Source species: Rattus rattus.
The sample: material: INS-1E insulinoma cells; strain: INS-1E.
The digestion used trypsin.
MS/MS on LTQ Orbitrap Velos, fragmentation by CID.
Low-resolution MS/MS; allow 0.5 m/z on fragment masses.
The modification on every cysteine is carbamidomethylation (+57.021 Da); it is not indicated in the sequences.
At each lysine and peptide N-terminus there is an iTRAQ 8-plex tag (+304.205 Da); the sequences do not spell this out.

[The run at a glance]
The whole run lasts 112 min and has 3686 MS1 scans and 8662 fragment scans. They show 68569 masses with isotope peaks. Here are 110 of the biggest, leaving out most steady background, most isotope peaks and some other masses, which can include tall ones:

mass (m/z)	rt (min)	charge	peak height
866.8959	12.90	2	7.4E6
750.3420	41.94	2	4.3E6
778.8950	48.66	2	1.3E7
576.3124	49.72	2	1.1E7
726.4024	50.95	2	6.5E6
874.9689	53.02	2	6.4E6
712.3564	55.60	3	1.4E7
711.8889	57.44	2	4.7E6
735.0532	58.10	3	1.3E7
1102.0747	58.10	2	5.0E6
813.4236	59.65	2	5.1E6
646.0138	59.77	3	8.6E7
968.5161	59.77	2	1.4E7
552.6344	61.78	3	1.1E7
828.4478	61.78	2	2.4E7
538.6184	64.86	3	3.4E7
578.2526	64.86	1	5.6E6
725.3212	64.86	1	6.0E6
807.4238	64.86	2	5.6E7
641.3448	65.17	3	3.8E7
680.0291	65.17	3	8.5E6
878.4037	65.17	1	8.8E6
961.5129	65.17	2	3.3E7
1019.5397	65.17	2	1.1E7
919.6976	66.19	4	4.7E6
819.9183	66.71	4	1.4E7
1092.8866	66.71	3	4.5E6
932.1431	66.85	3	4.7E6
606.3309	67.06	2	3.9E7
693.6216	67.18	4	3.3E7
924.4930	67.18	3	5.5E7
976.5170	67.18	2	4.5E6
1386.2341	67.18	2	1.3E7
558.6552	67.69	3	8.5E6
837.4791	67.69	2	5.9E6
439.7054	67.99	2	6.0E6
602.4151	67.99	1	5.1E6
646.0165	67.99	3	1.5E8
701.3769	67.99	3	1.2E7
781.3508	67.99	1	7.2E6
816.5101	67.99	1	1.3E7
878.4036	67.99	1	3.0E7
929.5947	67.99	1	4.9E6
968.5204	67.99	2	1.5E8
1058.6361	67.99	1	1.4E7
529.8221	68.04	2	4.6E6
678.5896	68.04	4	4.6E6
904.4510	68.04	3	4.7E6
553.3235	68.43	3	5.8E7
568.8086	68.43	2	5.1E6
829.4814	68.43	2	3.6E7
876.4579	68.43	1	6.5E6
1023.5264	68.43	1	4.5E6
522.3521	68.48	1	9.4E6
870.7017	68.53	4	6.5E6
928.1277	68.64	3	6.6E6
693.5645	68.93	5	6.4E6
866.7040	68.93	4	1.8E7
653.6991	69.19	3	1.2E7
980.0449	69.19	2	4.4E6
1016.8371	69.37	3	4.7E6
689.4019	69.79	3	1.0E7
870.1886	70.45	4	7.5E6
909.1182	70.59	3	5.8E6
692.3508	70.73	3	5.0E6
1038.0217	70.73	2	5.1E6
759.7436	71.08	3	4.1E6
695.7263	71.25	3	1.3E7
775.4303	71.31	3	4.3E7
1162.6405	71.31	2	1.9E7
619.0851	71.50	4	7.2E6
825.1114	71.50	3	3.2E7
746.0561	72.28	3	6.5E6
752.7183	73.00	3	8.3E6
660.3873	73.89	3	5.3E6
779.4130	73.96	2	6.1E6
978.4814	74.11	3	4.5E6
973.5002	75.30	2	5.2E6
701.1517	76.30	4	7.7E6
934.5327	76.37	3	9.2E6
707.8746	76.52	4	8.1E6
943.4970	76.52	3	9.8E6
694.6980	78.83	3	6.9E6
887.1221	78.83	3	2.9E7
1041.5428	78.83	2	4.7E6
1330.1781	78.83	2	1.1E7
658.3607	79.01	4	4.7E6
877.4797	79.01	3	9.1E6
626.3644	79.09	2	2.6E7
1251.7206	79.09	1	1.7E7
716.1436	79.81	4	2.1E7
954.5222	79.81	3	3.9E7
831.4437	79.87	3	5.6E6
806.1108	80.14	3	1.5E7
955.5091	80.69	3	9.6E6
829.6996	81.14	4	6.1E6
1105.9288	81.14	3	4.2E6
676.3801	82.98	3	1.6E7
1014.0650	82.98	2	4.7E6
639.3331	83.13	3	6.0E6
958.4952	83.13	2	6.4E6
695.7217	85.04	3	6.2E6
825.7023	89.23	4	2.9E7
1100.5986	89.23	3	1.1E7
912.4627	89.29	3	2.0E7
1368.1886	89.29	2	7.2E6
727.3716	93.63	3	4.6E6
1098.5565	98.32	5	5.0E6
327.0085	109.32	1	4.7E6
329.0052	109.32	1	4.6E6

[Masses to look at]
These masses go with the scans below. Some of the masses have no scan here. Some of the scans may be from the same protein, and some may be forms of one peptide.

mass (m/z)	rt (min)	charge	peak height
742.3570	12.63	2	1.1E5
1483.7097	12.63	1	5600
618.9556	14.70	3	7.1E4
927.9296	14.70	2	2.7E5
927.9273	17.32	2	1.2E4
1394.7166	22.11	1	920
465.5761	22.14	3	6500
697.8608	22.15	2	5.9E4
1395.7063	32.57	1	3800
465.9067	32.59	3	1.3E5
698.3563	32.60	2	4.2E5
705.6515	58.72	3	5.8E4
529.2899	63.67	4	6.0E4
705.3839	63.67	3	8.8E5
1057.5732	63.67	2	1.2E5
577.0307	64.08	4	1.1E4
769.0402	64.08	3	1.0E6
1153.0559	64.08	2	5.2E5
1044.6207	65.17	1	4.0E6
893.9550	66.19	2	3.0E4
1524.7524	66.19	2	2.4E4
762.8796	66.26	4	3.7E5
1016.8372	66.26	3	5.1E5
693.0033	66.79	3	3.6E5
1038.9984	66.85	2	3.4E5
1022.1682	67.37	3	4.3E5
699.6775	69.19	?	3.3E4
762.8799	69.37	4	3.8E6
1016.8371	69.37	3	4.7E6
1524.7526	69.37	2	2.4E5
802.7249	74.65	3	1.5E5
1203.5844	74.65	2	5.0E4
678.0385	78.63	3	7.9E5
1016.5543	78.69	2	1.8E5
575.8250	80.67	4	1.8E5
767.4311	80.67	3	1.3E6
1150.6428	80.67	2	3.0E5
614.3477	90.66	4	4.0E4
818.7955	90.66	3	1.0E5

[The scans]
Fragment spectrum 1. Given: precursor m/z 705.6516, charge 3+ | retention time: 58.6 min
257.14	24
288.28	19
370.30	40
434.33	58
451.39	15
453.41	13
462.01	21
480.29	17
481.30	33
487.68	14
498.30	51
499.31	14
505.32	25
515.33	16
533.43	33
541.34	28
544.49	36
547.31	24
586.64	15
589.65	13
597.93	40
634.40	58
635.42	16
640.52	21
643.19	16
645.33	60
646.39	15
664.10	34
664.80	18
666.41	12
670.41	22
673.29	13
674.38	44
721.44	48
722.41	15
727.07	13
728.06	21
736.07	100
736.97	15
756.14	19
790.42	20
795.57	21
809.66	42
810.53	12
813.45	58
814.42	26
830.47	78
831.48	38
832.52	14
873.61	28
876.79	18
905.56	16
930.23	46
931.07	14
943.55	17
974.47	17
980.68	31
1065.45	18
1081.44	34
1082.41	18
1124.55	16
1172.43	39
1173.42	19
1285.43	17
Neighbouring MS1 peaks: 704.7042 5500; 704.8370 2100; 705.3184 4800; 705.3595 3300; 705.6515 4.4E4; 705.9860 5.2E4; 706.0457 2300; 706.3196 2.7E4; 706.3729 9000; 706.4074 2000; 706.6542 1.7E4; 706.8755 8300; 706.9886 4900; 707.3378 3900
Peak identities:
257.14 → y2 +TH
370.30 → y3 +L
498.30 → y4 +Q
645.33 → y5 +F
830.47 → y7 +QG
943.55 → y8 +L
434.33 → b1 +E
1172.43 → b7
586.64 → b7^2+
1285.43 → b8 +L
643.19 → b8^2+
736.07 → b10^2+ +QG
809.66 → b11^2+ +F
873.61 → b12^2+ +Q
930.23 → b13^2+ +L
980.68 → b14^2+ +T
480.29 → y4-H2O
481.30 → y4-NH3
634.40 → b8-H2O^2+
727.07 → b10-H2O^2+
499.31 → y4 13C
646.39 → y5 13C
831.48 → y7 13C
1173.42 → b7 13C
Interpretation: ESESCDCLQGFQLTH (prob. 0.99)
Source protein: Tubulin beta-2A chain (Tubb2a, P85108, Rattus norvegicus) (or a close relative)

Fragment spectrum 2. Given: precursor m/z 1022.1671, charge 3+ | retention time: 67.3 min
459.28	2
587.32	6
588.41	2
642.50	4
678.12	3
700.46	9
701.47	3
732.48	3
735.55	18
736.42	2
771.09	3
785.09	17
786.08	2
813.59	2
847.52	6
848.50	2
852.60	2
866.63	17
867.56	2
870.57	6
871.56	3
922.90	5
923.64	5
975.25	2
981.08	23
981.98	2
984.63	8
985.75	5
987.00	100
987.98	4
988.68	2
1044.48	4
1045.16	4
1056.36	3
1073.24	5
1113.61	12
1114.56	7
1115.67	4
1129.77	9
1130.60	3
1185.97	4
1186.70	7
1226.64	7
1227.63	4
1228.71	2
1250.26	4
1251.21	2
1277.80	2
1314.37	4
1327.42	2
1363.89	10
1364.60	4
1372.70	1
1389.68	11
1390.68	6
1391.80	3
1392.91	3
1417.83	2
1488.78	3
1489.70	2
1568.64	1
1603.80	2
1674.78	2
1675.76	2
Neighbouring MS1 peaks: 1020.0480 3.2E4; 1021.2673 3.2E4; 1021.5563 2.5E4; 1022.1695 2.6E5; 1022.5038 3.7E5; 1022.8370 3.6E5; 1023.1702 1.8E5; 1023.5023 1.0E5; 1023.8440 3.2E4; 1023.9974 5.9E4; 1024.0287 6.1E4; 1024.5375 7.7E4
Peak identities:
459.28 → y4
587.32 → y5 +Q
700.46 → y6 +I
813.59 → y7 +I
870.57 → y8 +G
984.63 → y9 +N
1113.61 → y10 +E
1226.64 → y11 +I
1389.68 → y12 +Y
1488.78 → y13 +V
1603.80 → y14 +D
732.48 → b4
847.52 → b5 +D
1390.68 → b9
1675.76 → b12 +ADV
852.60 → y8-H2O
588.41 → y5 13C
701.47 → y6 13C
848.50 → b5 13C
871.56 → y8 13C
985.75 → y9 13C
1114.56 → y10 13C
1227.63 → y11 13C
1391.80 → b9 13C
1489.70 → y13 13C
Interpretation: VVNDDCTH[+15.9949]EADVYIENGIIQQVGR (prob. 0.70) / something else (prob. 0.30)
Source protein: Dihydropyrimidinase-related protein 5 (Dpysl5, Q9JHU0, Rattus norvegicus), if the peptide is right

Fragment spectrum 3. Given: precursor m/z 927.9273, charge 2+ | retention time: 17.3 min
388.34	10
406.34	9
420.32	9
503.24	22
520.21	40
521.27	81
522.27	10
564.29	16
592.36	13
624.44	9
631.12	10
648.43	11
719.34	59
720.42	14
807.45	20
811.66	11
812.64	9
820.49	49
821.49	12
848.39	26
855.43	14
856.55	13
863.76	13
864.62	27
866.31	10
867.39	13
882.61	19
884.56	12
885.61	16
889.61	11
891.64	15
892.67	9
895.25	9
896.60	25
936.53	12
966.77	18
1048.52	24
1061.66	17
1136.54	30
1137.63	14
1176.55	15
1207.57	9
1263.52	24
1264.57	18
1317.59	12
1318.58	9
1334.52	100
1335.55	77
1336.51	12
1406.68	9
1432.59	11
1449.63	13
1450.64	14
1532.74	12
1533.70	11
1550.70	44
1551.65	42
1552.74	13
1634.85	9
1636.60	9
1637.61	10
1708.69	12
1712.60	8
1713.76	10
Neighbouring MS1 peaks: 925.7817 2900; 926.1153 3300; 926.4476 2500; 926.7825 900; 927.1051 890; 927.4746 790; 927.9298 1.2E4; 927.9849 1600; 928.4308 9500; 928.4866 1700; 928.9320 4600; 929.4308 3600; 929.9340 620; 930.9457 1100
Peak identities:
520.21 → y4
648.43 → y5 +Q
719.34 → y6 +A
848.39 → y7 +E
1048.52 → y9 +EA
1176.55 → y10 +Q
1263.52 → y11 +S
1334.52 → y12 +A
1449.63 → y13 +D
406.34 → b1 +T
521.27 → b2 +D
592.36 → b3 +A
807.45 → b5 +SQ
936.53 → b6 +E
1136.54 → b8 +AE
1207.57 → b9 +A
1406.68 → b11 +QA
1432.59 → y13-NH3
564.29 → a3
503.24 → b2-H2O or y4-NH3
1317.59 → b10-H2O or y12-NH3
522.27 → b2 13C
720.42 → y6 13C
1137.63 → b8 13C
1264.57 → y11 13C
1450.64 → y13 13C
Interpretation: TDASQEAEAQANCR (prob. 0.99)
Source protein: Exportin-5 (Xpo5, A0A8I6AKL8, Rattus norvegicus)

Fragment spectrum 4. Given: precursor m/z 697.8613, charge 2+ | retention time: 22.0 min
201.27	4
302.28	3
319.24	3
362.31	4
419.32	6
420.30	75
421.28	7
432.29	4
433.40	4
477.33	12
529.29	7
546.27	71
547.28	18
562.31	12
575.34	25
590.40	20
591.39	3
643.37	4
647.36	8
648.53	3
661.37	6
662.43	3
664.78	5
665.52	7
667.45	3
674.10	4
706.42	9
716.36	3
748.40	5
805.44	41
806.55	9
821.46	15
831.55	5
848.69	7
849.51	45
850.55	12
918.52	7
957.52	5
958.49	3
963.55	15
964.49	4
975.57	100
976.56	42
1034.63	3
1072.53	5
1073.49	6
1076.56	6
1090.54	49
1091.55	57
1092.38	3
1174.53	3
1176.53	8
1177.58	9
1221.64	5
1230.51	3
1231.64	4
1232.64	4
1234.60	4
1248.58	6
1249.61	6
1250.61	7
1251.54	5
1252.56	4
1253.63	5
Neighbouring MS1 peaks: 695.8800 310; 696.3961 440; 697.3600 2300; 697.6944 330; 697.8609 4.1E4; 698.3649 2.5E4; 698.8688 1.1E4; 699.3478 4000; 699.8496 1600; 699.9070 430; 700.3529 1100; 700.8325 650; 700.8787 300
Peak identities:
319.24 → y3 +GSR
432.29 → y4 +I
546.27 → y5 +N
661.37 → y6 +D
748.40 → y7 +S
805.44 → y8 +G
918.52 → y9 +L
975.57 → y10 +G
420.30 → b1 +D
477.33 → b2 +G
590.40 → b3 +L
647.36 → b4 +G
849.51 → b6 +SD
963.55 → b7 +N
1076.56 → b8 +I
302.28 → y3-NH3
529.29 → y5-NH3
643.37 → y6-H2O
957.52 → y10-H2O
716.36 → b5-H2O
831.55 → b6-H2O
562.31 → a3
706.42 → a5
821.46 → a6
421.28 → b1 13C
547.28 → y5 13C
591.39 → b3 13C
648.53 → b4 13C
662.43 → y6 13C
806.55 → y8 13C
850.55 → b6 13C
964.49 → b7 13C
976.56 → y10 13C
Interpretation: DGLGSDNIGSR (prob. 0.99)
Source protein: RNA-binding protein 10 (Rbm10, P70501, Rattus norvegicus)

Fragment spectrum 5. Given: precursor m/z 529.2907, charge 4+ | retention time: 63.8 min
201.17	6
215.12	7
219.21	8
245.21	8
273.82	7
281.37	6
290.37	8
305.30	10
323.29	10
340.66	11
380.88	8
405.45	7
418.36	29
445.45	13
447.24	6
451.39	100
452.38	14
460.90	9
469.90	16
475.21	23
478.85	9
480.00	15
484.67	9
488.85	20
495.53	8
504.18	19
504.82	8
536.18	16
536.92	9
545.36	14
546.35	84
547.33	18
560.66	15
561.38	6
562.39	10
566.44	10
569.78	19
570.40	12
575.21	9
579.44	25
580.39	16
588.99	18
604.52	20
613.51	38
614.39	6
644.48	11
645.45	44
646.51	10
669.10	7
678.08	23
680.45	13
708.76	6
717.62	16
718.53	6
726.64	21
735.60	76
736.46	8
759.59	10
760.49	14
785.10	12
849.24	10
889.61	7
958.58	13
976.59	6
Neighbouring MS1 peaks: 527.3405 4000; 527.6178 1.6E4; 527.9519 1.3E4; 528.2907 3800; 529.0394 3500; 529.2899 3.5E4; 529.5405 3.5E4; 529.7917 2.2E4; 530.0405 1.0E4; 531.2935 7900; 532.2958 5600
Peak identities:
451.39 → y1 +K
579.44 → y2 +Q
290.37 → y2^2+
680.45 → y3 +T
405.45 → y4^2+ +E
469.90 → y5^2+ +E
569.78 → y7^2+ +LS
613.51 → y8^2+ +S
678.08 → y9^2+ +E
735.60 → y10^2+ +D
785.10 → y11^2+ +V
849.24 → y13^2+ +GA
418.36 → b1 +L
546.35 → b3 +GA
645.45 → b4 +V
760.49 → b5 +D
889.61 → b6 +E
976.59 → b7 +S
488.85 → b7^2+
545.36 → b8^2+ +L
588.99 → b9^2+ +S
562.39 → y2-NH3
604.52 → y8-H2O^2+
958.58 → b7-H2O
480.00 → b7-H2O^2+
644.48 → b10-H2O^2+
759.59 → b12-H2O^2+
452.38 → y1 13C
547.33 → b3 13C
646.51 → b4 13C
Interpretation: LGAVDESLSEETQK (prob. 0.99)
Source protein: ERO1-like protein alpha (Ero1a, Q8R4A1, Rattus norvegicus)

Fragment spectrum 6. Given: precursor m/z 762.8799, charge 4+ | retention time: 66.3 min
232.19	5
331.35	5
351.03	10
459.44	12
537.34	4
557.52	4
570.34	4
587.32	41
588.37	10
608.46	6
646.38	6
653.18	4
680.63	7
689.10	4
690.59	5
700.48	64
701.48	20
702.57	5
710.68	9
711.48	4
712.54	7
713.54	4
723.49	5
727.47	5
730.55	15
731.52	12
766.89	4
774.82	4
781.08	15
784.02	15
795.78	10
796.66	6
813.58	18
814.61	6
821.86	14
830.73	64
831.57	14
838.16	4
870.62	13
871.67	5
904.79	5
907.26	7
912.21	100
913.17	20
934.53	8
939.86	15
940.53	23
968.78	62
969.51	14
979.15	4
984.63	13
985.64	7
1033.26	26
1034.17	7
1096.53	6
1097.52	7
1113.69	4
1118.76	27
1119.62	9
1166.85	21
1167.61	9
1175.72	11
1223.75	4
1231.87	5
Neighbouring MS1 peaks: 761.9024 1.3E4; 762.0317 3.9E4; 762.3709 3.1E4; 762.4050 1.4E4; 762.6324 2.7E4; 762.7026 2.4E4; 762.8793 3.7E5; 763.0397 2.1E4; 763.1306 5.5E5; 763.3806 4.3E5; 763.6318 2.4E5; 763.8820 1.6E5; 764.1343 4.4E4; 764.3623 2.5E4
Peak identities:
232.19 → y2 +GR
331.35 → y3 +V
459.44 → y4 +Q
587.32 → y5 +Q
700.48 → y6 +I
351.03 → y6^2+
813.58 → y7 +I
870.62 → y8 +G
984.63 → y9 +N
1113.69 → y10 +E
557.52 → y10^2+
838.16 → y15^2+
723.49 → b10^2+
781.08 → b11^2+ +D
830.73 → b12^2+ +V
912.21 → b13^2+ +Y
968.78 → b14^2+ +I
1033.26 → b15^2+ +E
1118.76 → b17^2+ +NG
1231.87 → b19^2+ +II
570.34 → y5-NH3
588.37 → y5 13C
701.48 → y6 13C
814.61 → y7 13C
871.67 → y8 13C
985.64 → y9 13C
Interpretation: VVNDDCTHEADVYIENGIIQQVGR (prob. 0.99)
Source protein: Dihydropyrimidinase-related protein 5 (Dpysl5, Q9JHU0, Rattus norvegicus)

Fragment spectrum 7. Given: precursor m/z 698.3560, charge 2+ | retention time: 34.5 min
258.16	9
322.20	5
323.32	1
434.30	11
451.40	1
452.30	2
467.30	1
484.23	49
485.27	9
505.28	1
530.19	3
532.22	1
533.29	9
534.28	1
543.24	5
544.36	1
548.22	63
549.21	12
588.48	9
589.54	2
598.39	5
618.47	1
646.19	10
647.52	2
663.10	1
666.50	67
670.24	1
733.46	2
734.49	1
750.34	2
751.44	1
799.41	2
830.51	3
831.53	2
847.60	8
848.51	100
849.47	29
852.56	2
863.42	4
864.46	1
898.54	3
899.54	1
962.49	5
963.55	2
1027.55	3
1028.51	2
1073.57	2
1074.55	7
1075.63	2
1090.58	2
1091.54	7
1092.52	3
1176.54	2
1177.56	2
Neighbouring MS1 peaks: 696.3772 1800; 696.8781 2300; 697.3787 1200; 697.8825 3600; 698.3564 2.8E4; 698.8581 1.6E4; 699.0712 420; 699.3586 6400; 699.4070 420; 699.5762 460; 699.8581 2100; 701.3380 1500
Peak identities:
322.20 → y2 +M[+15.9949]R
548.22 → y4 +PE
750.34 → y6 +SD
863.42 → y7 +L
962.49 → y8 +V
434.30 → b1 +E
533.29 → b2 +V
733.46 → b4 +LS
848.51 → b5 +D
1074.55 → b7 +PE
530.19 → y4-H2O
646.19 → y5-NH3
830.51 → b5-H2O
534.28 → b2 13C
549.21 → y4 13C
734.49 → b4 13C
751.44 → y6 13C
831.53 → b5-H2O 13C
849.47 → b5 13C
864.46 → y7 13C
963.55 → y8 13C
1075.63 → b7 13C
Interpretation: EVLSDPEM[+15.9949]R (prob. 0.99)
Source protein: DnaJ homolog subfamily C member 3 (Dnajc3, Q9R0T3, Rattus norvegicus)

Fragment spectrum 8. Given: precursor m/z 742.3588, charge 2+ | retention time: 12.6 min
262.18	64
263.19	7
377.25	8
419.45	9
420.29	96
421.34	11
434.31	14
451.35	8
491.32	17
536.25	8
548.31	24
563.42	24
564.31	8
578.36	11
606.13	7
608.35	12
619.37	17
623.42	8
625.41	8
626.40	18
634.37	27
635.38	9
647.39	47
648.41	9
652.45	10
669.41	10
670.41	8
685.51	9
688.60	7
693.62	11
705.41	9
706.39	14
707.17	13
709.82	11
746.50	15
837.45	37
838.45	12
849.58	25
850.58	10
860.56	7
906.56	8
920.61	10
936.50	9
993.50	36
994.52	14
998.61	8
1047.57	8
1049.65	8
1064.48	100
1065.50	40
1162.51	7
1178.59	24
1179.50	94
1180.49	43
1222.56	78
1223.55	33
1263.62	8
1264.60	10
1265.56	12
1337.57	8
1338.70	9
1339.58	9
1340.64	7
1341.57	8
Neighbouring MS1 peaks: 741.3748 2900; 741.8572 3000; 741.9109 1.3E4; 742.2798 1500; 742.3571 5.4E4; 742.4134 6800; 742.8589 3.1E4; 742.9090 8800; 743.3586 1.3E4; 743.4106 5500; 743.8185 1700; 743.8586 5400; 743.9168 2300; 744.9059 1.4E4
Peak identities:
262.18 → y2 +SR
377.25 → y3 +D
578.36 → y5 +SN
837.45 → y7 +VC
419.45 → y7^2+
936.50 → y8 +V
993.50 → y9 +G
1064.48 → y10 +A
420.29 → b1 +D
548.31 → b3 +AG
647.39 → b4 +V
746.50 → b5 +V
906.56 → b6 +C
1222.56 → b9 +SND
1047.57 → y10-NH3
619.37 → a4
491.32 → b2 or y4
421.34 → b1 13C
648.41 → b4 13C
838.45 → y7 13C
994.52 → y9 13C
1065.50 → y10 13C
1223.55 → b9 13C
Interpretation: DAGVVCSNDSR (prob. 0.99)
Source protein: Galectin-3-binding protein (Lgals3bp, O70513, Rattus norvegicus)

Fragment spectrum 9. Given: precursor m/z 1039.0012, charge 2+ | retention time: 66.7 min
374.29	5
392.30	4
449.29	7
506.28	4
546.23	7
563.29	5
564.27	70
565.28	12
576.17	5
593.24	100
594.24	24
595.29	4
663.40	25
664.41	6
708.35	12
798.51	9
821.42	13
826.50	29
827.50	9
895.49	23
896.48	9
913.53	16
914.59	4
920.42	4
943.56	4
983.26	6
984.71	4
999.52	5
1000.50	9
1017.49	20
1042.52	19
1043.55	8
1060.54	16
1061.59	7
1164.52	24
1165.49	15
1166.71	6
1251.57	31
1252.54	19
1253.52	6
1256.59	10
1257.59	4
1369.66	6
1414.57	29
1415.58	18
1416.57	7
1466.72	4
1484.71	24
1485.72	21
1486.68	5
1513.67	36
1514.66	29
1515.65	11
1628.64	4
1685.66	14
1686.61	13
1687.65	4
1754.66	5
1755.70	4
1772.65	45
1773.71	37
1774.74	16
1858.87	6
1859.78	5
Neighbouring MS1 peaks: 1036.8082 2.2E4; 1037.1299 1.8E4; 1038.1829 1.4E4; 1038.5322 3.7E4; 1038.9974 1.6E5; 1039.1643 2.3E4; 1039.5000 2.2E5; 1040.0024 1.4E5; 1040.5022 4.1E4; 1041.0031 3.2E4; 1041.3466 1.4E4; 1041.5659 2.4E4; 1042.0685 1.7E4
Peak identities:
506.28 → y5
593.24 → y6 +S
708.35 → y7 +D
821.42 → y8 +L
920.42 → y9 +V
1017.49 → y10 +P
1164.52 → y11 +F
1251.57 → y12 +S
1414.57 → y13 +Y
1513.67 → y14 +V
1628.64 → y15 +D
1685.66 → y16 +G
449.29 → b2 +SG
564.27 → b3 +D
663.40 → b4 +V
826.50 → b5 +Y
913.53 → b6 +S
1060.54 → b7 +F
1256.59 → b9 +PV
1369.66 → b10 +L
1484.71 → b11 +D
374.29 → y3-H2O
576.17 → y6-NH3
999.52 → y10-H2O
1000.50 → y10-NH3
546.23 → b3-H2O
895.49 → b6-H2O
1042.52 → b7-H2O
1466.72 → b11-H2O
798.51 → a5
565.28 → b3 13C
594.24 → y6 13C
664.41 → b4 13C
827.50 → b5 13C
896.48 → b6-H2O 13C
914.59 → b6 13C
1043.55 → b7-H2O 13C
1061.59 → b7 13C
1165.49 → y11 13C
1252.54 → y12 13C
1257.59 → b9 13C
1415.58 → y13 13C
1485.72 → b11 13C
1514.66 → y14 13C
1686.61 → y16 13C
Interpretation: SGDVYSFPVLDSGGCGR (prob. 0.99)
Source protein: WD repeat domain 4 (Wdr4, D4A0Q3, Rattus norvegicus)

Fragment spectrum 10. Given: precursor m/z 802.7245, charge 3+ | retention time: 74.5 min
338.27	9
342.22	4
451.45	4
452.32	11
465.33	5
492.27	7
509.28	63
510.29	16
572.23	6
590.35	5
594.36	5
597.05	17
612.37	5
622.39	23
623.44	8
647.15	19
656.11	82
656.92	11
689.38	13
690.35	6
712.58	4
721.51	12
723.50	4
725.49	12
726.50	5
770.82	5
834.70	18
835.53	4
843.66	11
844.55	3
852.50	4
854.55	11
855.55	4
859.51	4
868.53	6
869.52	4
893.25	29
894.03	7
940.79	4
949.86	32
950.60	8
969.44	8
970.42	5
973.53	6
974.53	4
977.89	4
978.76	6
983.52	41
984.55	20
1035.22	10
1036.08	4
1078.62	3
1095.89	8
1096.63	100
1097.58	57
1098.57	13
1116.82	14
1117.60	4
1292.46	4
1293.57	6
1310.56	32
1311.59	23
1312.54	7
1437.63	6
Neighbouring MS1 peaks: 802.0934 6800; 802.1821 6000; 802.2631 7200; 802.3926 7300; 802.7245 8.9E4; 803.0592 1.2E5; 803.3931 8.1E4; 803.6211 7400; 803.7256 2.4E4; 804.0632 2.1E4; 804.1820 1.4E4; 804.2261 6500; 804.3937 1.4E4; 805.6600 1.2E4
Peak identities:
338.27 → y2 +YR
452.32 → y3 +N
509.28 → y4 +G
622.39 → y5 +I
721.51 → y6 +V
868.53 → y7 +M[+15.9949]
969.44 → y8 +T
1310.56 → y11 +PDE
656.11 → y11^2+
712.58 → y12^2+ +I
465.33 → b1 +C
612.37 → b2 +F
725.49 → b3 +I
854.55 → b4 +E
983.52 → b5 +E
1096.63 → b6 +I
1437.63 → b9 +PDE
843.66 → b11^2+ +TM[+15.9949]
893.25 → b12^2+ +V
949.86 → b13^2+ +I
1035.22 → b15^2+ +GN
1116.82 → b16^2+ +Y
594.36 → b2-H2O
1078.62 → b6-H2O
834.70 → b11-H2O^2+
510.29 → y4 13C
623.44 → y5 13C
726.50 → b3 13C
855.55 → b4 13C
869.52 → y7 13C
970.42 → y8 13C
984.55 → b5 13C
1097.58 → b6 13C
1311.59 → y11 13C
Interpretation: CFIEEIPDETM[+15.9949]VIGNYR (prob. 0.99)
Source protein: Tmed4 protein (Tmed4, B5DEM3, Rattus norvegicus)

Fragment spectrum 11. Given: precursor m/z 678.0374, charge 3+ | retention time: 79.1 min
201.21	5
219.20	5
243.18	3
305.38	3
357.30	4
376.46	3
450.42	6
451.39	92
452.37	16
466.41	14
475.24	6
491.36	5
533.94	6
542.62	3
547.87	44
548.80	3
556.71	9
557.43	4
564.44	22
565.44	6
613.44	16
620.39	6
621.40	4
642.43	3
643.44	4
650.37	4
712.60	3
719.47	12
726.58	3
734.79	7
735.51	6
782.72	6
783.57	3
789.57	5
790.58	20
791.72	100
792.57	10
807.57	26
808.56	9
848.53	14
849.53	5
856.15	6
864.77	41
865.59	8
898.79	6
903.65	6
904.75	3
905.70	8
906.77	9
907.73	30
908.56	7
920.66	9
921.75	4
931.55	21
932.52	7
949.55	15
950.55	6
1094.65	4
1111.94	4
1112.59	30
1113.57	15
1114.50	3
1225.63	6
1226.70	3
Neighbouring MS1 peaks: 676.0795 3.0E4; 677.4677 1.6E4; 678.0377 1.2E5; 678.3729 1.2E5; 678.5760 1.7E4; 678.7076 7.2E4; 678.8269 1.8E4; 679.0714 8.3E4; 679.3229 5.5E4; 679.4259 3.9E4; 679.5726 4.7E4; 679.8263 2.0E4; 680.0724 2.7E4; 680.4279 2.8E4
Peak identities:
451.39 → y1 +K
564.44 → y2 +L
807.57 → y4 +EN
920.66 → y5 +L
542.62 → y6^2+ +Y
376.46 → b1 +A
491.36 → b2 +D
620.39 → b3 +E
719.47 → b4 +V
848.53 → b5 +E
949.55 → b6 +T
1112.59 → b7 +Y
556.71 → b7^2+
1225.63 → b8 +L
613.44 → b8^2+
791.72 → b11^2+ +ENL
789.57 → y4-H2O
790.58 → y4-NH3
903.65 → y5-NH3
931.55 → b6-H2O
466.41 → b6-H2O^2+
1094.65 → b7-H2O
547.87 → b7-H2O^2+
452.37 → y1 13C
565.44 → y2 13C
808.56 → y4 13C
849.53 → b5 13C
904.75 → y5-NH3 13C
921.75 → y5 13C
932.52 → b6-H2O 13C
950.55 → b6 13C
1113.57 → b7 13C
1226.70 → b8 13C
Interpretation: ADEVETYLENLK (prob. 0.99)
Source protein: Transmembrane protein 87A (Predicted) (Tmem87a, A6HPI7, Rattus norvegicus)

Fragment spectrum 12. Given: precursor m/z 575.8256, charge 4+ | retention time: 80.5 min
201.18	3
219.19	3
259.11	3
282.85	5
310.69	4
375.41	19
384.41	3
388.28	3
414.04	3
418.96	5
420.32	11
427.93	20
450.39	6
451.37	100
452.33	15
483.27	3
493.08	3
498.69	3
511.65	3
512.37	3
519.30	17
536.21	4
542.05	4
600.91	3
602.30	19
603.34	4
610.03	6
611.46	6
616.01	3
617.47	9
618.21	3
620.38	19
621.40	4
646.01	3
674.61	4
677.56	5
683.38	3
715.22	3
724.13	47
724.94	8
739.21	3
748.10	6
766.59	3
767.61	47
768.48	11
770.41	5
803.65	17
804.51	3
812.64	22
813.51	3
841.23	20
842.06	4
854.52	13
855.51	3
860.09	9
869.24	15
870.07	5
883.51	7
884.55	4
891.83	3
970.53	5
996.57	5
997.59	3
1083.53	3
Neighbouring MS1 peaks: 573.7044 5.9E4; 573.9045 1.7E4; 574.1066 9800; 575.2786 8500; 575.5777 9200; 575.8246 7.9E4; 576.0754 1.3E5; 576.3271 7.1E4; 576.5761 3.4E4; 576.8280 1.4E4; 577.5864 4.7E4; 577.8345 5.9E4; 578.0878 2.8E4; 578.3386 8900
Peak identities:
451.37 → y1 +K
677.56 → y3 +LI
724.13 → y10^2+
767.61 → y11^2+ +S
841.23 → y12^2+ +F
420.32 → b1 +D
519.30 → b2 +V
620.38 → b3 +T
854.52 → b5 +FS
427.93 → b5^2+
683.38 → b10^2+
748.10 → b11^2+ +E
812.64 → b12^2+ +E
869.24 → b13^2+ +L
602.30 → b3-H2O
803.65 → b12-H2O^2+
860.09 → b13-H2O^2+
452.33 → y1 13C
603.34 → b3-H2O 13C
621.40 → b3 13C
855.51 → b5 13C
Interpretation: DVTFSPATIEEELIK (prob. 0.99)
Source protein: Mesencephalic astrocyte-derived neurotrophic factor (Manf, P0C5H9, Rattus norvegicus)

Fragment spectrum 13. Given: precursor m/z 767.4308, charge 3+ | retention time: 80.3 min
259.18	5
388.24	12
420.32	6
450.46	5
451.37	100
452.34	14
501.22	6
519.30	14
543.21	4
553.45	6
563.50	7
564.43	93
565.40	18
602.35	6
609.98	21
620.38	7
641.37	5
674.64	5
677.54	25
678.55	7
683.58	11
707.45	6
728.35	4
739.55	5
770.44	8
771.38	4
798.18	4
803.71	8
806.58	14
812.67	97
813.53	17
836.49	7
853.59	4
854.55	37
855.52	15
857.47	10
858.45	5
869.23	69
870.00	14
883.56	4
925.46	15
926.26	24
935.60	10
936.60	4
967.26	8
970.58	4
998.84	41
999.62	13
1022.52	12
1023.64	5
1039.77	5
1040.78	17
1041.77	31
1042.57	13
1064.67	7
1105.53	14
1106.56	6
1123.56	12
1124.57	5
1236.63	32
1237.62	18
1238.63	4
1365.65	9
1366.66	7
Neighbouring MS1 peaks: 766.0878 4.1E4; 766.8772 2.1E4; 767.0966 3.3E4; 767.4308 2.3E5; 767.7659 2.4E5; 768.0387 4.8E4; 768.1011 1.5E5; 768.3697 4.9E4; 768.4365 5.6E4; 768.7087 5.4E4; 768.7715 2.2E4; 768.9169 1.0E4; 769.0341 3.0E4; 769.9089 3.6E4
Same neutral mass as scan 12, in a different charge state and at about the same time. Shared peaks include scan 12's b2, b3, b5, b10^2+, b12^2+, b13^2+, y1 and y3.
Peak identities:
451.37 → y1 +K
564.43 → y2 +I
677.54 → y3 +L
806.58 → y4 +E
935.60 → y5 +E
1064.67 → y6 +E
420.32 → b1 +D
519.30 → b2 +V
620.38 → b3 +T
854.55 → b5 +FS
1022.52 → b7 +PA
1123.56 → b8 +T
1236.63 → b9 +I
1365.65 → b10 +E
683.58 → b10^2+
812.67 → b12^2+ +EE
869.23 → b13^2+ +L
925.46 → b14^2+ +I
602.35 → b3-H2O
836.49 → b5-H2O
553.45 → b8-H2O^2+
609.98 → b9-H2O^2+
803.71 → b12-H2O^2+
452.34 → y1 13C
565.40 → y2 13C
678.55 → y3 13C
855.52 → b5 13C
936.60 → y5 13C
1023.64 → b7 13C
1124.57 → b8 13C
1237.62 → b9 13C
1366.66 → b10 13C
Interpretation: DVTFSPATIEEELIK (prob. 0.99)
Source protein: Mesencephalic astrocyte-derived neurotrophic factor (Manf, P0C5H9, Rattus norvegicus)

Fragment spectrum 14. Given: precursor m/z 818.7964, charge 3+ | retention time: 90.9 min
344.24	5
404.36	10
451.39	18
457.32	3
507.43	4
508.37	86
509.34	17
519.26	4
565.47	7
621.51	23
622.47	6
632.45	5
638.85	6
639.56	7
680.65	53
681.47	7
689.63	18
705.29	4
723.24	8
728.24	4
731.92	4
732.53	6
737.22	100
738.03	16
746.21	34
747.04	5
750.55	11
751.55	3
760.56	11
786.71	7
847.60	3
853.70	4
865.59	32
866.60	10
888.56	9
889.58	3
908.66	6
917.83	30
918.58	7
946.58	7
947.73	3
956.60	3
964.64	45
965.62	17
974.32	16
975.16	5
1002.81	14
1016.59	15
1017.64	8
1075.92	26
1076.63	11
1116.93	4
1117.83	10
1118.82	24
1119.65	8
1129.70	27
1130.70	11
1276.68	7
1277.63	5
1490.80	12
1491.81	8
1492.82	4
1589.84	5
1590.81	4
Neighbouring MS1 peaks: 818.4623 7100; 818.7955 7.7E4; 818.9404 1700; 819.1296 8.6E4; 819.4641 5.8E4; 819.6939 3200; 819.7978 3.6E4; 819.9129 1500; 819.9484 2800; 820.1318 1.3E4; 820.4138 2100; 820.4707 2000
Peak identities:
451.39 → y1 +K
508.37 → y2 +G
621.51 → y3 +L
750.55 → y4 +E
865.59 → y5 +D
964.64 → y6 +V
404.36 → b1 +V
519.26 → b2 +D
632.45 → b3 +L
760.56 → b4 +Q
888.56 → b5 +Q
1016.59 → b6 +Q
1129.70 → b7 +I
1276.68 → b8 +M[+15.9949]
638.85 → b8^2+
689.63 → b9^2+ +T
1490.80 → b10 +I
746.21 → b10^2+
1589.84 → b11 +V
917.83 → b13^2+ +DE
974.32 → b14^2+ +L
1002.81 → b15^2+ +G
847.60 → y5-H2O
946.58 → y6-H2O
680.65 → b9-H2O^2+
737.22 → b10-H2O^2+
786.71 → b11-H2O^2+
908.66 → b13-H2O^2+
509.34 → y2 13C
622.47 → y3 13C
751.55 → y4 13C
866.60 → y5 13C
889.58 → b5 13C
947.73 → y6-H2O 13C
965.62 → y6 13C
1017.64 → b6 13C
1130.70 → b7 13C
1277.63 → b8 13C
1491.81 → b10 13C
1590.81 → b11 13C
Interpretation: VDLQQQIM[+15.9949]TIVDELGK (prob. 0.99)
Source protein: Alpha-tubulin N-acetyltransferase 1 (Atat1, Q6MG11, Rattus norvegicus)

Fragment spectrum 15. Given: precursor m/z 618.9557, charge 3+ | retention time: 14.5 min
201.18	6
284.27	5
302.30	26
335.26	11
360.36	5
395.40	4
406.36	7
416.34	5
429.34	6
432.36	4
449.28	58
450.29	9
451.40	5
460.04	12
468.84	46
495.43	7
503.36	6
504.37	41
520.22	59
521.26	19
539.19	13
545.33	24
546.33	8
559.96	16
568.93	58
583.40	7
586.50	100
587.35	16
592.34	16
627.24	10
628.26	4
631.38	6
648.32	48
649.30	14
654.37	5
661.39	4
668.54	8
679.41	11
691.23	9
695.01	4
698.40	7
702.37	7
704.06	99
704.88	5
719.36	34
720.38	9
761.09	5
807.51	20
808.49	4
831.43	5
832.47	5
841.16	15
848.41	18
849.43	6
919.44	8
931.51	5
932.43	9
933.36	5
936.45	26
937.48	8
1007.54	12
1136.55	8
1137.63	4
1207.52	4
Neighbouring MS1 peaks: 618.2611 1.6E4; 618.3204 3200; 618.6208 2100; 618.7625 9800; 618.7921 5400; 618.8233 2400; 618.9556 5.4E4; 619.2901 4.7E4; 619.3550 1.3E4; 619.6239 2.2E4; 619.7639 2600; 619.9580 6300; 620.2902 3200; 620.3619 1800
Same neutral mass as scan 3, in a different charge state, but 3 min earlier. The peaks in common include that scan's b5, b6, b8, b9, y4, y5, y6 and y7.
Peak identities:
335.26 → y2 +CR
449.28 → y3 +N
520.22 → y4 +A
648.32 → y5 +Q
719.36 → y6 +A
360.36 → y6^2+
848.41 → y7 +E
406.36 → b1 +T
592.34 → b3 +DA
679.41 → b4 +S
807.51 → b5 +Q
936.45 → b6 +E
468.84 → b6^2+
1007.54 → b7 +A
504.37 → b7^2+
1136.55 → b8 +E
568.93 → b8^2+
1207.52 → b9 +A
668.54 → b10^2+ +Q
704.06 → b11^2+ +A
761.09 → b12^2+ +N
841.16 → b13^2+ +C
631.38 → y5-NH3
702.37 → y6-NH3
661.39 → b4-H2O
495.43 → b7-H2O^2+
559.96 → b8-H2O^2+
695.01 → b11-H2O^2+
450.29 → y3 13C
649.30 → y5 13C
720.38 → y6 13C
808.49 → b5 13C
849.43 → y7 13C
937.48 → b6 13C
1137.63 → b8 13C
Interpretation: TDASQEAEAQANCR (prob. 0.99)
Source protein: Exportin-5 (Xpo5, A0A8I6AKL8, Rattus norvegicus)

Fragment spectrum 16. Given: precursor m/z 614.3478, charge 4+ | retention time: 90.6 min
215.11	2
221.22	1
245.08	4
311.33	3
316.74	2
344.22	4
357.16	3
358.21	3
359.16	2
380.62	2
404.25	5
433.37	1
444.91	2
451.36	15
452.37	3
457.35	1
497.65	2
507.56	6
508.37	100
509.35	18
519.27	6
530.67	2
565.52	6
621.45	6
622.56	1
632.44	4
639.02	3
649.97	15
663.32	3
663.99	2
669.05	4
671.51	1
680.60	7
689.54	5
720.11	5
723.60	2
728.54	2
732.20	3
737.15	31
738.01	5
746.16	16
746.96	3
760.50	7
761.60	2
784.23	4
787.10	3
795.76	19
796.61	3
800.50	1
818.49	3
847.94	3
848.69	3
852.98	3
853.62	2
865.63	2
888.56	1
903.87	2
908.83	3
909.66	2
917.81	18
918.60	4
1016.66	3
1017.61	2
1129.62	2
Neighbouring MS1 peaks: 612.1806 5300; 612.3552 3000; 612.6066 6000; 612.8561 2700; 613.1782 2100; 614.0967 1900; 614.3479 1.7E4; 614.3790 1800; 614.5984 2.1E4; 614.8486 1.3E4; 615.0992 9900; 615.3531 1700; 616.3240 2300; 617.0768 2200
Same neutral mass as scan 14, at another charge and at about the same time. Shared peaks include scan 14's b7, b8^2+, b9^2+, b10^2+, b13^2+, y1, y2 and y3.
Peak identities:
451.36 → y1 +K
508.37 → y2 +G
621.45 → y3 +L
311.33 → y3^2+
663.32 → y9^2+
720.11 → y10^2+ +I
847.94 → y12^2+ +QQ
404.25 → b1 +V
519.27 → b2 +D
632.44 → b3 +L
760.50 → b4 +Q
888.56 → b5 +Q
1016.66 → b6 +Q
1129.62 → b7 +I
639.02 → b8^2+ +M[+15.9949]
689.54 → b9^2+ +T
746.16 → b10^2+ +I
795.76 → b11^2+ +V
852.98 → b12^2+ +D
917.81 → b13^2+ +E
737.15 → b10-H2O^2+
452.37 → y1 13C
509.35 → y2 13C
622.56 → y3 13C
761.60 → b4 13C
1017.61 → b6 13C
Interpretation: VDLQQQIM[+15.9949]TIVDELGK (prob. 0.99)
Source protein: Alpha-tubulin N-acetyltransferase 1 (Atat1, Q6MG11, Rattus norvegicus)

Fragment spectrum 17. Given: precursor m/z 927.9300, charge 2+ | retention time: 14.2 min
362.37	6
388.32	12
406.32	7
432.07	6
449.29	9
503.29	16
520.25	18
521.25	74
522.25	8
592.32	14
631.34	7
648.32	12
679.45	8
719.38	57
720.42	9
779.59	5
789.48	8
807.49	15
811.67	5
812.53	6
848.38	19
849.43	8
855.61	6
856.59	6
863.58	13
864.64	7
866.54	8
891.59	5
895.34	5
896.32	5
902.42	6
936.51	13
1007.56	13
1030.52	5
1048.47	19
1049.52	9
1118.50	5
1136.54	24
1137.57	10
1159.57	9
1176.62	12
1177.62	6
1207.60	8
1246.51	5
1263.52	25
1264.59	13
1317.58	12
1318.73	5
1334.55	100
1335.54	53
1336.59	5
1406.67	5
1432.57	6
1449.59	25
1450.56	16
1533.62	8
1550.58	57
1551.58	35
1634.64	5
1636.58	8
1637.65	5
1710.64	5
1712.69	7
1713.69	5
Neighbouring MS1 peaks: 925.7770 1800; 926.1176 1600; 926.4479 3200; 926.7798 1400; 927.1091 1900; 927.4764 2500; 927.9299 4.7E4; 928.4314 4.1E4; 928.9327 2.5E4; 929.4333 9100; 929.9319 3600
The same neutral mass as scan 15, at another charge and at about the same time. Shared peaks include that scan's b7, b8, b9, y3, y4, y5, y6 and y7.
Peak identities:
449.29 → y3 +NCR
520.25 → y4 +A
648.32 → y5 +Q
719.38 → y6 +A
848.38 → y7 +E
1048.47 → y9 +EA
1176.62 → y10 +Q
1263.52 → y11 +S
1334.55 → y12 +A
1449.59 → y13 +D
406.32 → b1 +T
521.25 → b2 +D
592.32 → b3 +A
679.45 → b4 +S
807.49 → b5 +Q
936.51 → b6 +E
1007.56 → b7 +A
1136.54 → b8 +E
1207.60 → b9 +A
1406.67 → b11 +QA
631.34 → y5-NH3
902.42 → y8-NH3
1030.52 → y9-H2O
1159.57 → y10-NH3
1246.51 → y11-NH3
1432.57 → y13-NH3
503.29 → b2-H2O
789.48 → b5-H2O
1118.50 → b8-H2O
1317.58 → y12-NH3 or b10-H2O
522.25 → b2 13C
720.42 → y6 13C
849.43 → y7 13C
1049.52 → y9 13C
1137.57 → b8 13C
1177.62 → y10 13C
1264.59 → y11 13C
1335.54 → y12 13C
1450.56 → y13 13C
Interpretation: TDASQEAEAQANCR (prob. 0.99)
Source protein: Exportin-5 (Xpo5, A0A8I6AKL8, Rattus norvegicus)

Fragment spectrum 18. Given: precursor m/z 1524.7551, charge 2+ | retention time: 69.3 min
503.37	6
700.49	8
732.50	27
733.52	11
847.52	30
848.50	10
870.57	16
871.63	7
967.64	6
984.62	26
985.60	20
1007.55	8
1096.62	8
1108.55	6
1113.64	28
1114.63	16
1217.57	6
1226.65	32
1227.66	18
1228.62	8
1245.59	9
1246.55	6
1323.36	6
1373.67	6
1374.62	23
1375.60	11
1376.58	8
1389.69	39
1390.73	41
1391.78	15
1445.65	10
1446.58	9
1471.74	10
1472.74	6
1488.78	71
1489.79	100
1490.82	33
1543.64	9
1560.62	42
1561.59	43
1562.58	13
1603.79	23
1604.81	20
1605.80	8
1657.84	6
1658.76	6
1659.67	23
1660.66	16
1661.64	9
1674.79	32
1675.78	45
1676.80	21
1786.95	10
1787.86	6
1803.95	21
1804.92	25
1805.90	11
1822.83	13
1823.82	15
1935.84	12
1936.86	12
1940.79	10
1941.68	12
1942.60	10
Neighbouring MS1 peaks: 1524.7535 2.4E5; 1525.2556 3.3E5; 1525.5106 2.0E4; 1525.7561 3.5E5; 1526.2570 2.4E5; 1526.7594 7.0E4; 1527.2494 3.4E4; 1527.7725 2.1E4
Same neutral mass as scan 6, in a different charge state, but 3 min later. Recurring here: that scan's y6, y8, y9 and y10.
Peak identities:
700.49 → y6
870.57 → y8 +GI
984.62 → y9 +N
1113.64 → y10 +E
1226.65 → y11 +I
1389.69 → y12 +Y
1488.78 → y13 +V
1603.79 → y14 +D
1674.79 → y15 +A
1803.95 → y16 +E
1940.79 → y17 +H
1323.36 → y23^2+
503.37 → b2 +VV
732.50 → b4 +ND
847.52 → b5 +D
1007.55 → b6 +C
1108.55 → b7 +T
1245.59 → b8 +H
1374.62 → b9 +E
1445.65 → b10 +A
1560.62 → b11 +D
1659.67 → b12 +V
1822.83 → b13 +Y
1935.84 → b14 +I
967.64 → y9-NH3
1096.62 → y10-NH3
1471.74 → y13-NH3
1657.84 → y15-NH3
1786.95 → y16-NH3
1543.64 → b11-NH3
1217.57 → a8
733.52 → b4 13C
848.50 → b5 13C
871.63 → y8 13C
985.60 → y9 13C
1114.63 → y10 13C
1246.55 → b8 13C
1375.60 → b9 13C
1390.73 → y12 13C
1446.58 → b10 13C
1472.74 → y13-NH3 13C
1561.59 → b11 13C
1604.81 → y14 13C
1658.76 → y15-NH3 13C
1660.66 → b12 13C
1787.86 → y16-NH3 13C
1804.92 → y16 13C
1823.82 → b13 13C
1936.86 → b14 13C
1941.68 → y17 13C
Interpretation: VVNDDCTHEADVYIENGIIQQVGR (prob. 0.99)
Source protein: Dihydropyrimidinase-related protein 5 (Dpysl5, Q9JHU0, Rattus norvegicus)

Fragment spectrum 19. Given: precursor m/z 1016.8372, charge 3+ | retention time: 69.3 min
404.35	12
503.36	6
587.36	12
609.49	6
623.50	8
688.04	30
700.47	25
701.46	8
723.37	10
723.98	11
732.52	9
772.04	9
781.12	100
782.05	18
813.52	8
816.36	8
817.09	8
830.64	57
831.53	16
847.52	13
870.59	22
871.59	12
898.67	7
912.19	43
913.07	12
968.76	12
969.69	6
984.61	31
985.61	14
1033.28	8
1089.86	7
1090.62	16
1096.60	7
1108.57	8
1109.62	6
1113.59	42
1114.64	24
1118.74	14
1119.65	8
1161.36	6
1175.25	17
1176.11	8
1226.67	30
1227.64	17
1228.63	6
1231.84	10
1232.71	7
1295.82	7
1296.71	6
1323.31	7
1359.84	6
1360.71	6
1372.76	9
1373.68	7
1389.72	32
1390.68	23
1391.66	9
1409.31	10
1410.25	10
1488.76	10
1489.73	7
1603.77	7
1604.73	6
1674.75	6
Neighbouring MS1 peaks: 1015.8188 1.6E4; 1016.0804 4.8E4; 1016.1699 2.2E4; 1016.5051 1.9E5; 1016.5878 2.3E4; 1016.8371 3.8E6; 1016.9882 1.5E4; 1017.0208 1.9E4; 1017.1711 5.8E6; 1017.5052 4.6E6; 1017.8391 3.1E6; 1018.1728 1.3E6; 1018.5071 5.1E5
The same neutral mass as scan 6, in a different charge state, but 3 min later. Recurring here: scan 6's b17^2+, b19^2+, y5, y6, y7, y8, y9 and y10.
Peak identities:
587.36 → y5
700.47 → y6 +I
813.52 → y7 +I
870.59 → y8 +G
984.61 → y9 +N
1113.59 → y10 +E
1226.67 → y11 +I
1389.72 → y12 +Y
1488.76 → y13 +V
1603.77 → y14 +D
1323.31 → y23^2+
404.35 → b1 +V
503.36 → b2 +V
732.52 → b4 +ND
847.52 → b5 +D
1108.57 → b7 +CT
623.50 → b8^2+ +H
688.04 → b9^2+ +E
723.37 → b10^2+ +A
781.12 → b11^2+ +D
830.64 → b12^2+ +V
912.19 → b13^2+ +Y
968.76 → b14^2+ +I
1033.28 → b15^2+ +E
1118.74 → b17^2+ +NG
1175.25 → b18^2+ +I
1231.84 → b19^2+ +I
1295.82 → b20^2+ +Q
1359.84 → b21^2+ +Q
1409.31 → b22^2+ +V
1096.60 → y10-NH3
1372.76 → y12-NH3
701.46 → y6 13C
871.59 → y8 13C
985.61 → y9 13C
1114.64 → y10 13C
1373.68 → y12-NH3 13C
1390.68 → y12 13C
1489.73 → y13 13C
1604.73 → y14 13C
Interpretation: VVNDDCTHEADVYIENGIIQQVGR (prob. 0.99)
Source protein: Dihydropyrimidinase-related protein 5 (Dpysl5, Q9JHU0, Rattus norvegicus)

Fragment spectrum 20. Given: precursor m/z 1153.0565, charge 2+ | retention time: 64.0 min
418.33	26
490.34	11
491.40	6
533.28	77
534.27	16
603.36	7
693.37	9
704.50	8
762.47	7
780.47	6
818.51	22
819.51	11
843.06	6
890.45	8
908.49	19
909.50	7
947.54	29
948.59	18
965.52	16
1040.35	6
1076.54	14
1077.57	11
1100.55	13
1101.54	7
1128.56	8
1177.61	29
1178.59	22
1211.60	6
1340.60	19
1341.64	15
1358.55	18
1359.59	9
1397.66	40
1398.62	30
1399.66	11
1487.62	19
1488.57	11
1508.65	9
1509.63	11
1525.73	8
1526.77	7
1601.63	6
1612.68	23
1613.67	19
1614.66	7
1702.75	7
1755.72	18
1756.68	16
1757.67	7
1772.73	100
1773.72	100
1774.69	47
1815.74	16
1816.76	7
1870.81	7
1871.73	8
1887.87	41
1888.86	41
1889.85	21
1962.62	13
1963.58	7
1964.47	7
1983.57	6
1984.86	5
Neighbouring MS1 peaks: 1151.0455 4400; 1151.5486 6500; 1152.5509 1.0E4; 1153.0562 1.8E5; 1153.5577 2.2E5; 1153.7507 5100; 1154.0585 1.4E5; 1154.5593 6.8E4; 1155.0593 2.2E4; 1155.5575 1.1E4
Peak identities:
490.34 → y4
603.36 → y5 +I
704.50 → y6 +T
818.51 → y7 +N
1076.54 → y9 +EE
1177.61 → y10 +T
1340.60 → y11 +Y
1397.66 → y12 +G
1525.73 → y13 +Q
1612.68 → y14 +S
1772.73 → y15 +C
1887.87 → y16 +D
418.33 → b1 +L
533.28 → b2 +D
693.37 → b3 +C
780.47 → b4 +S
908.49 → b5 +Q
965.52 → b6 +G
1128.56 → b7 +Y
1358.55 → b9 +TE
1487.62 → b10 +E
1601.63 → b11 +N
1702.75 → b12 +T
1815.74 → b13 +I
1508.65 → y13-NH3
1755.72 → y15-NH3
1870.81 → y16-NH3
762.47 → b4-H2O
890.45 → b5-H2O
1211.60 → b8-H2O
1100.55 → a7
947.54 → y8 or b6-H2O
534.27 → b2 13C
819.51 → y7 13C
909.50 → b5 13C
1077.57 → y9 13C
1178.59 → y10 13C
1359.59 → b9 13C
1398.62 → y12 13C
1488.57 → b10 13C
1526.77 → y13 13C
1613.67 → y14 13C
1756.68 → y15-NH3 13C
1773.72 → y15 13C
1816.76 → b13 13C
1871.73 → y16-NH3 13C
1888.86 → y16 13C
Interpretation: LDCSQGYTEENTIFAPR (prob. 0.99)
Source protein: RGD1562502 protein (RGD1562502, B2RYV5, Rattus norvegicus)

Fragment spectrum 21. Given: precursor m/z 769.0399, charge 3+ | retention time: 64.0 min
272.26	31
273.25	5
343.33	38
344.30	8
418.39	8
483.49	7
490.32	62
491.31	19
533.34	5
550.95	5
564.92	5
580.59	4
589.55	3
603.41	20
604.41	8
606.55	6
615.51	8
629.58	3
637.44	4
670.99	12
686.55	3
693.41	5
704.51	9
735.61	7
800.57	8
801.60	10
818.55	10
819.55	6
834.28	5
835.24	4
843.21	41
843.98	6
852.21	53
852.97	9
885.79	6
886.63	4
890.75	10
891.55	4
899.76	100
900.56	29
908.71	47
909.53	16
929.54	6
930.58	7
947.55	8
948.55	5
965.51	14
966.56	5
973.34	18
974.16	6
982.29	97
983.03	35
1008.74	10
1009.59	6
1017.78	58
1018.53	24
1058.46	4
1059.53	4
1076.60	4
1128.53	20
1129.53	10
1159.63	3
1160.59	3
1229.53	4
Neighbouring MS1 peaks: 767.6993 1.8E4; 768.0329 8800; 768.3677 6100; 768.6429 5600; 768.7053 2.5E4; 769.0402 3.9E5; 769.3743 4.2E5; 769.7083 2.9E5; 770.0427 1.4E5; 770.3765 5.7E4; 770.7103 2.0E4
Same neutral mass as scan 20, in a different charge state and at about the same time. The peaks in common include scan 20's b3, b6, b7, y4, y5, y6, y7 and y9.
Peak identities:
272.26 → y2 +PR
343.33 → y3 +A
490.32 → y4 +F
603.41 → y5 +I
704.51 → y6 +T
818.55 → y7 +N
1076.60 → y9 +EE
589.55 → y10^2+ +T
418.39 → b1 +L
533.34 → b2 +D
693.41 → b3 +C
965.51 → b6 +SQG
1128.53 → b7 +Y
1229.53 → b8 +T
615.51 → b8^2+
801.60 → b11^2+ +EEN
852.21 → b12^2+ +T
908.71 → b13^2+ +I
982.29 → b14^2+ +F
1017.78 → b15^2+ +A
686.55 → y6-H2O
800.57 → y7-H2O
929.54 → y8-H2O
1159.63 → y10-H2O
843.21 → b12-H2O^2+
899.76 → b13-H2O^2+
1008.74 → b15-H2O^2+
670.99 → y11^2+ or b9-H2O^2+
947.55 → y8 or b6-H2O
491.31 → y4 13C
604.41 → y5 13C
819.55 → y7 13C
966.56 → b6 13C
1129.53 → b7 13C
Interpretation: LDCSQGYTEENTIFAPR (prob. 0.99)
Source protein: RGD1562502 protein (RGD1562502, B2RYV5, Rattus norvegicus)

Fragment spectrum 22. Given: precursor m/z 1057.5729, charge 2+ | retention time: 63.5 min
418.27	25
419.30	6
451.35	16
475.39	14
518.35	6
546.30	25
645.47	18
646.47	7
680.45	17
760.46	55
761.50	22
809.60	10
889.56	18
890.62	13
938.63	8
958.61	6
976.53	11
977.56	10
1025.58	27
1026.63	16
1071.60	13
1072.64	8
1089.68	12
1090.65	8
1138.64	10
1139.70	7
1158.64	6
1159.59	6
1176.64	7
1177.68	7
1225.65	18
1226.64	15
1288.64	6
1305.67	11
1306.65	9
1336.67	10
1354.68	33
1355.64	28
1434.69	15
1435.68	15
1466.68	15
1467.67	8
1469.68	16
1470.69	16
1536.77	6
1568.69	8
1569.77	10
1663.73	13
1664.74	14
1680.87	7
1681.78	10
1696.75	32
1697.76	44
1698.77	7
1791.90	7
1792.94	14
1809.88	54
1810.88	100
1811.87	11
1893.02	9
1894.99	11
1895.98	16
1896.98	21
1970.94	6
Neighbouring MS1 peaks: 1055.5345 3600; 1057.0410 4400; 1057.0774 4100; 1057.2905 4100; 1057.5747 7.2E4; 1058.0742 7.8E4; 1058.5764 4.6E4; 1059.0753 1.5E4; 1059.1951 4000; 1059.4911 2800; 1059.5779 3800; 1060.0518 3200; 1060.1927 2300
Same neutral mass as scan 5, at another charge and at about the same time. The peaks in common include scan 5's b1, b3, b4, b5, b6, b7, y1 and y3.
Peak identities:
451.35 → y1 +K
680.45 → y3 +TQ
809.60 → y4 +E
938.63 → y5 +E
1025.58 → y6 +S
1138.64 → y7 +L
1225.65 → y8 +S
1354.68 → y9 +E
1469.68 → y10 +D
1568.69 → y11 +V
1696.75 → y13 +GA
418.27 → b1 +L
475.39 → b2 +G
546.30 → b3 +A
645.47 → b4 +V
760.46 → b5 +D
889.56 → b6 +E
976.53 → b7 +S
1089.68 → b8 +L
1176.64 → b9 +S
1305.67 → b10 +E
1434.69 → b11 +E
1663.73 → b13 +TQ
1336.67 → y9-H2O
958.61 → b7-H2O
1071.60 → b8-H2O
1158.64 → b9-H2O
1159.59 → b9-NH3
1288.64 → b10-NH3
518.35 → a3
419.30 → b1 13C
646.47 → b4 13C
761.50 → b5 13C
1026.63 → y6 13C
1072.64 → b8-H2O 13C
1090.65 → b8 13C
1139.70 → y7 13C
1177.68 → b9 13C
1226.64 → y8 13C
1306.65 → b10 13C
1355.64 → y9 13C
1435.68 → b11 13C
1470.69 → y10 13C
1664.74 → b13 13C
Interpretation: LGAVDESLSEETQK (prob. 0.99)
Source protein: ERO1-like protein alpha (Ero1a, Q8R4A1, Rattus norvegicus)

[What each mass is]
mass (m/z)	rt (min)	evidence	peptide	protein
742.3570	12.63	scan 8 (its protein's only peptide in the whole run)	DAGVVCSNDSR	Lgals3bp (rests on one peptide)
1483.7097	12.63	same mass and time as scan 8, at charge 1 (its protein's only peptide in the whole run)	DAGVVCSNDSR	Lgals3bp (rests on one peptide)
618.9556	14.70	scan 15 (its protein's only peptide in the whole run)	TDASQEAEAQANCR	Xpo5 (rests on one peptide)
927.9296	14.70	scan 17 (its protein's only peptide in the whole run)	TDASQEAEAQANCR	Xpo5 (rests on one peptide)
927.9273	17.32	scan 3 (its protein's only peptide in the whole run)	TDASQEAEAQANCR	Xpo5 (rests on one peptide)
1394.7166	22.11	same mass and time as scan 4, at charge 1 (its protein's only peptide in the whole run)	DGLGSDNIGSR	Rbm10 (rests on one peptide)
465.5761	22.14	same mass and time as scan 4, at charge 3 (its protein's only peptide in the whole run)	DGLGSDNIGSR	Rbm10 (rests on one peptide)
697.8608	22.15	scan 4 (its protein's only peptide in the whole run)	DGLGSDNIGSR	Rbm10 (rests on one peptide)
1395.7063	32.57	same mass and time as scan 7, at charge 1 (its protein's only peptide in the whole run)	EVLSDPEM[+15.9949]R	Dnajc3 (rests on one peptide)
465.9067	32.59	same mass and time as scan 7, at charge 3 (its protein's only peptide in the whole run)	EVLSDPEM[+15.9949]R	Dnajc3 (rests on one peptide)
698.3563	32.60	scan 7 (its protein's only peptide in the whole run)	EVLSDPEM[+15.9949]R	Dnajc3 (rests on one peptide)
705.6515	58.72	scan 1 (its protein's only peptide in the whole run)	ESESCDCLQGFQLTH	Tubb2a (or a close relative) (rests on one peptide)
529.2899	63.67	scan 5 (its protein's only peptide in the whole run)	LGAVDESLSEETQK	Ero1a (rests on one peptide)
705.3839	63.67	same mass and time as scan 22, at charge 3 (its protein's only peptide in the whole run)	LGAVDESLSEETQK	Ero1a (rests on one peptide)
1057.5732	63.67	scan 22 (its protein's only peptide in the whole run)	LGAVDESLSEETQK	Ero1a (rests on one peptide)
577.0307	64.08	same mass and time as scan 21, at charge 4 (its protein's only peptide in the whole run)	LDCSQGYTEENTIFAPR	RGD1562502 protein (B2RYV5) (rests on one peptide)
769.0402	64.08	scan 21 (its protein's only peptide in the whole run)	LDCSQGYTEENTIFAPR	RGD1562502 protein (B2RYV5) (rests on one peptide)
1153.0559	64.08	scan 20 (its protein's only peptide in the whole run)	LDCSQGYTEENTIFAPR	RGD1562502 protein (B2RYV5) (rests on one peptide)
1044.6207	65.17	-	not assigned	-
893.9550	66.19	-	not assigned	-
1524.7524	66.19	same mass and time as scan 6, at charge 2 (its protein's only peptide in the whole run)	VVNDDCTHEADVYIENGIIQQVGR	Dpysl5 (rests on one peptide)
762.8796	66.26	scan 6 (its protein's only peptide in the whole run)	VVNDDCTHEADVYIENGIIQQVGR	Dpysl5 (rests on one peptide)
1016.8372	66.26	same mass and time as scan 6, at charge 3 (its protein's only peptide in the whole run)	VVNDDCTHEADVYIENGIIQQVGR	Dpysl5 (rests on one peptide)
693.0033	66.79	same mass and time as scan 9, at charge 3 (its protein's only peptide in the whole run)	SGDVYSFPVLDSGGCGR	Wdr4 (rests on one peptide)
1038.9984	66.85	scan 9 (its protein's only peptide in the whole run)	SGDVYSFPVLDSGGCGR	Wdr4 (rests on one peptide)
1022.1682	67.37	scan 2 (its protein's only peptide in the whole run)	VVNDDCTH[+15.9949]EADVYIENGIIQQVGR (uncertain)	Dpysl5, if the peptide is right (rests on one peptide)
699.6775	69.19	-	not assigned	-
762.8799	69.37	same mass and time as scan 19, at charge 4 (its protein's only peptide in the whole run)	VVNDDCTHEADVYIENGIIQQVGR	Dpysl5 (rests on one peptide)
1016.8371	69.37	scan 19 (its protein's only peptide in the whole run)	VVNDDCTHEADVYIENGIIQQVGR	Dpysl5 (rests on one peptide)
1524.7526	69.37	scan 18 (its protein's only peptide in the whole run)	VVNDDCTHEADVYIENGIIQQVGR	Dpysl5 (rests on one peptide)
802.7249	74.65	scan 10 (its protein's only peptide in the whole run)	CFIEEIPDETM[+15.9949]VIGNYR	Tmed4 (rests on one peptide)
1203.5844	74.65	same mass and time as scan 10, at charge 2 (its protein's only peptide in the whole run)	CFIEEIPDETM[+15.9949]VIGNYR	Tmed4 (rests on one peptide)
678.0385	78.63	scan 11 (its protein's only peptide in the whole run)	ADEVETYLENLK	Tmem87a (rests on one peptide)
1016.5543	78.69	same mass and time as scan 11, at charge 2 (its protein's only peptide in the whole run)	ADEVETYLENLK	Tmem87a (rests on one peptide)
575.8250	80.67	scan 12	DVTFSPATIEEELIK	Manf
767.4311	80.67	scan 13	DVTFSPATIEEELIK	Manf
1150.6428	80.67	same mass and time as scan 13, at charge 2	DVTFSPATIEEELIK	Manf
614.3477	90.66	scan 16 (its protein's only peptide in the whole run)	VDLQQQIM[+15.9949]TIVDELGK	Atat1 (rests on one peptide)
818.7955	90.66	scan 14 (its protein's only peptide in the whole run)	VDLQQQIM[+15.9949]TIVDELGK	Atat1 (rests on one peptide)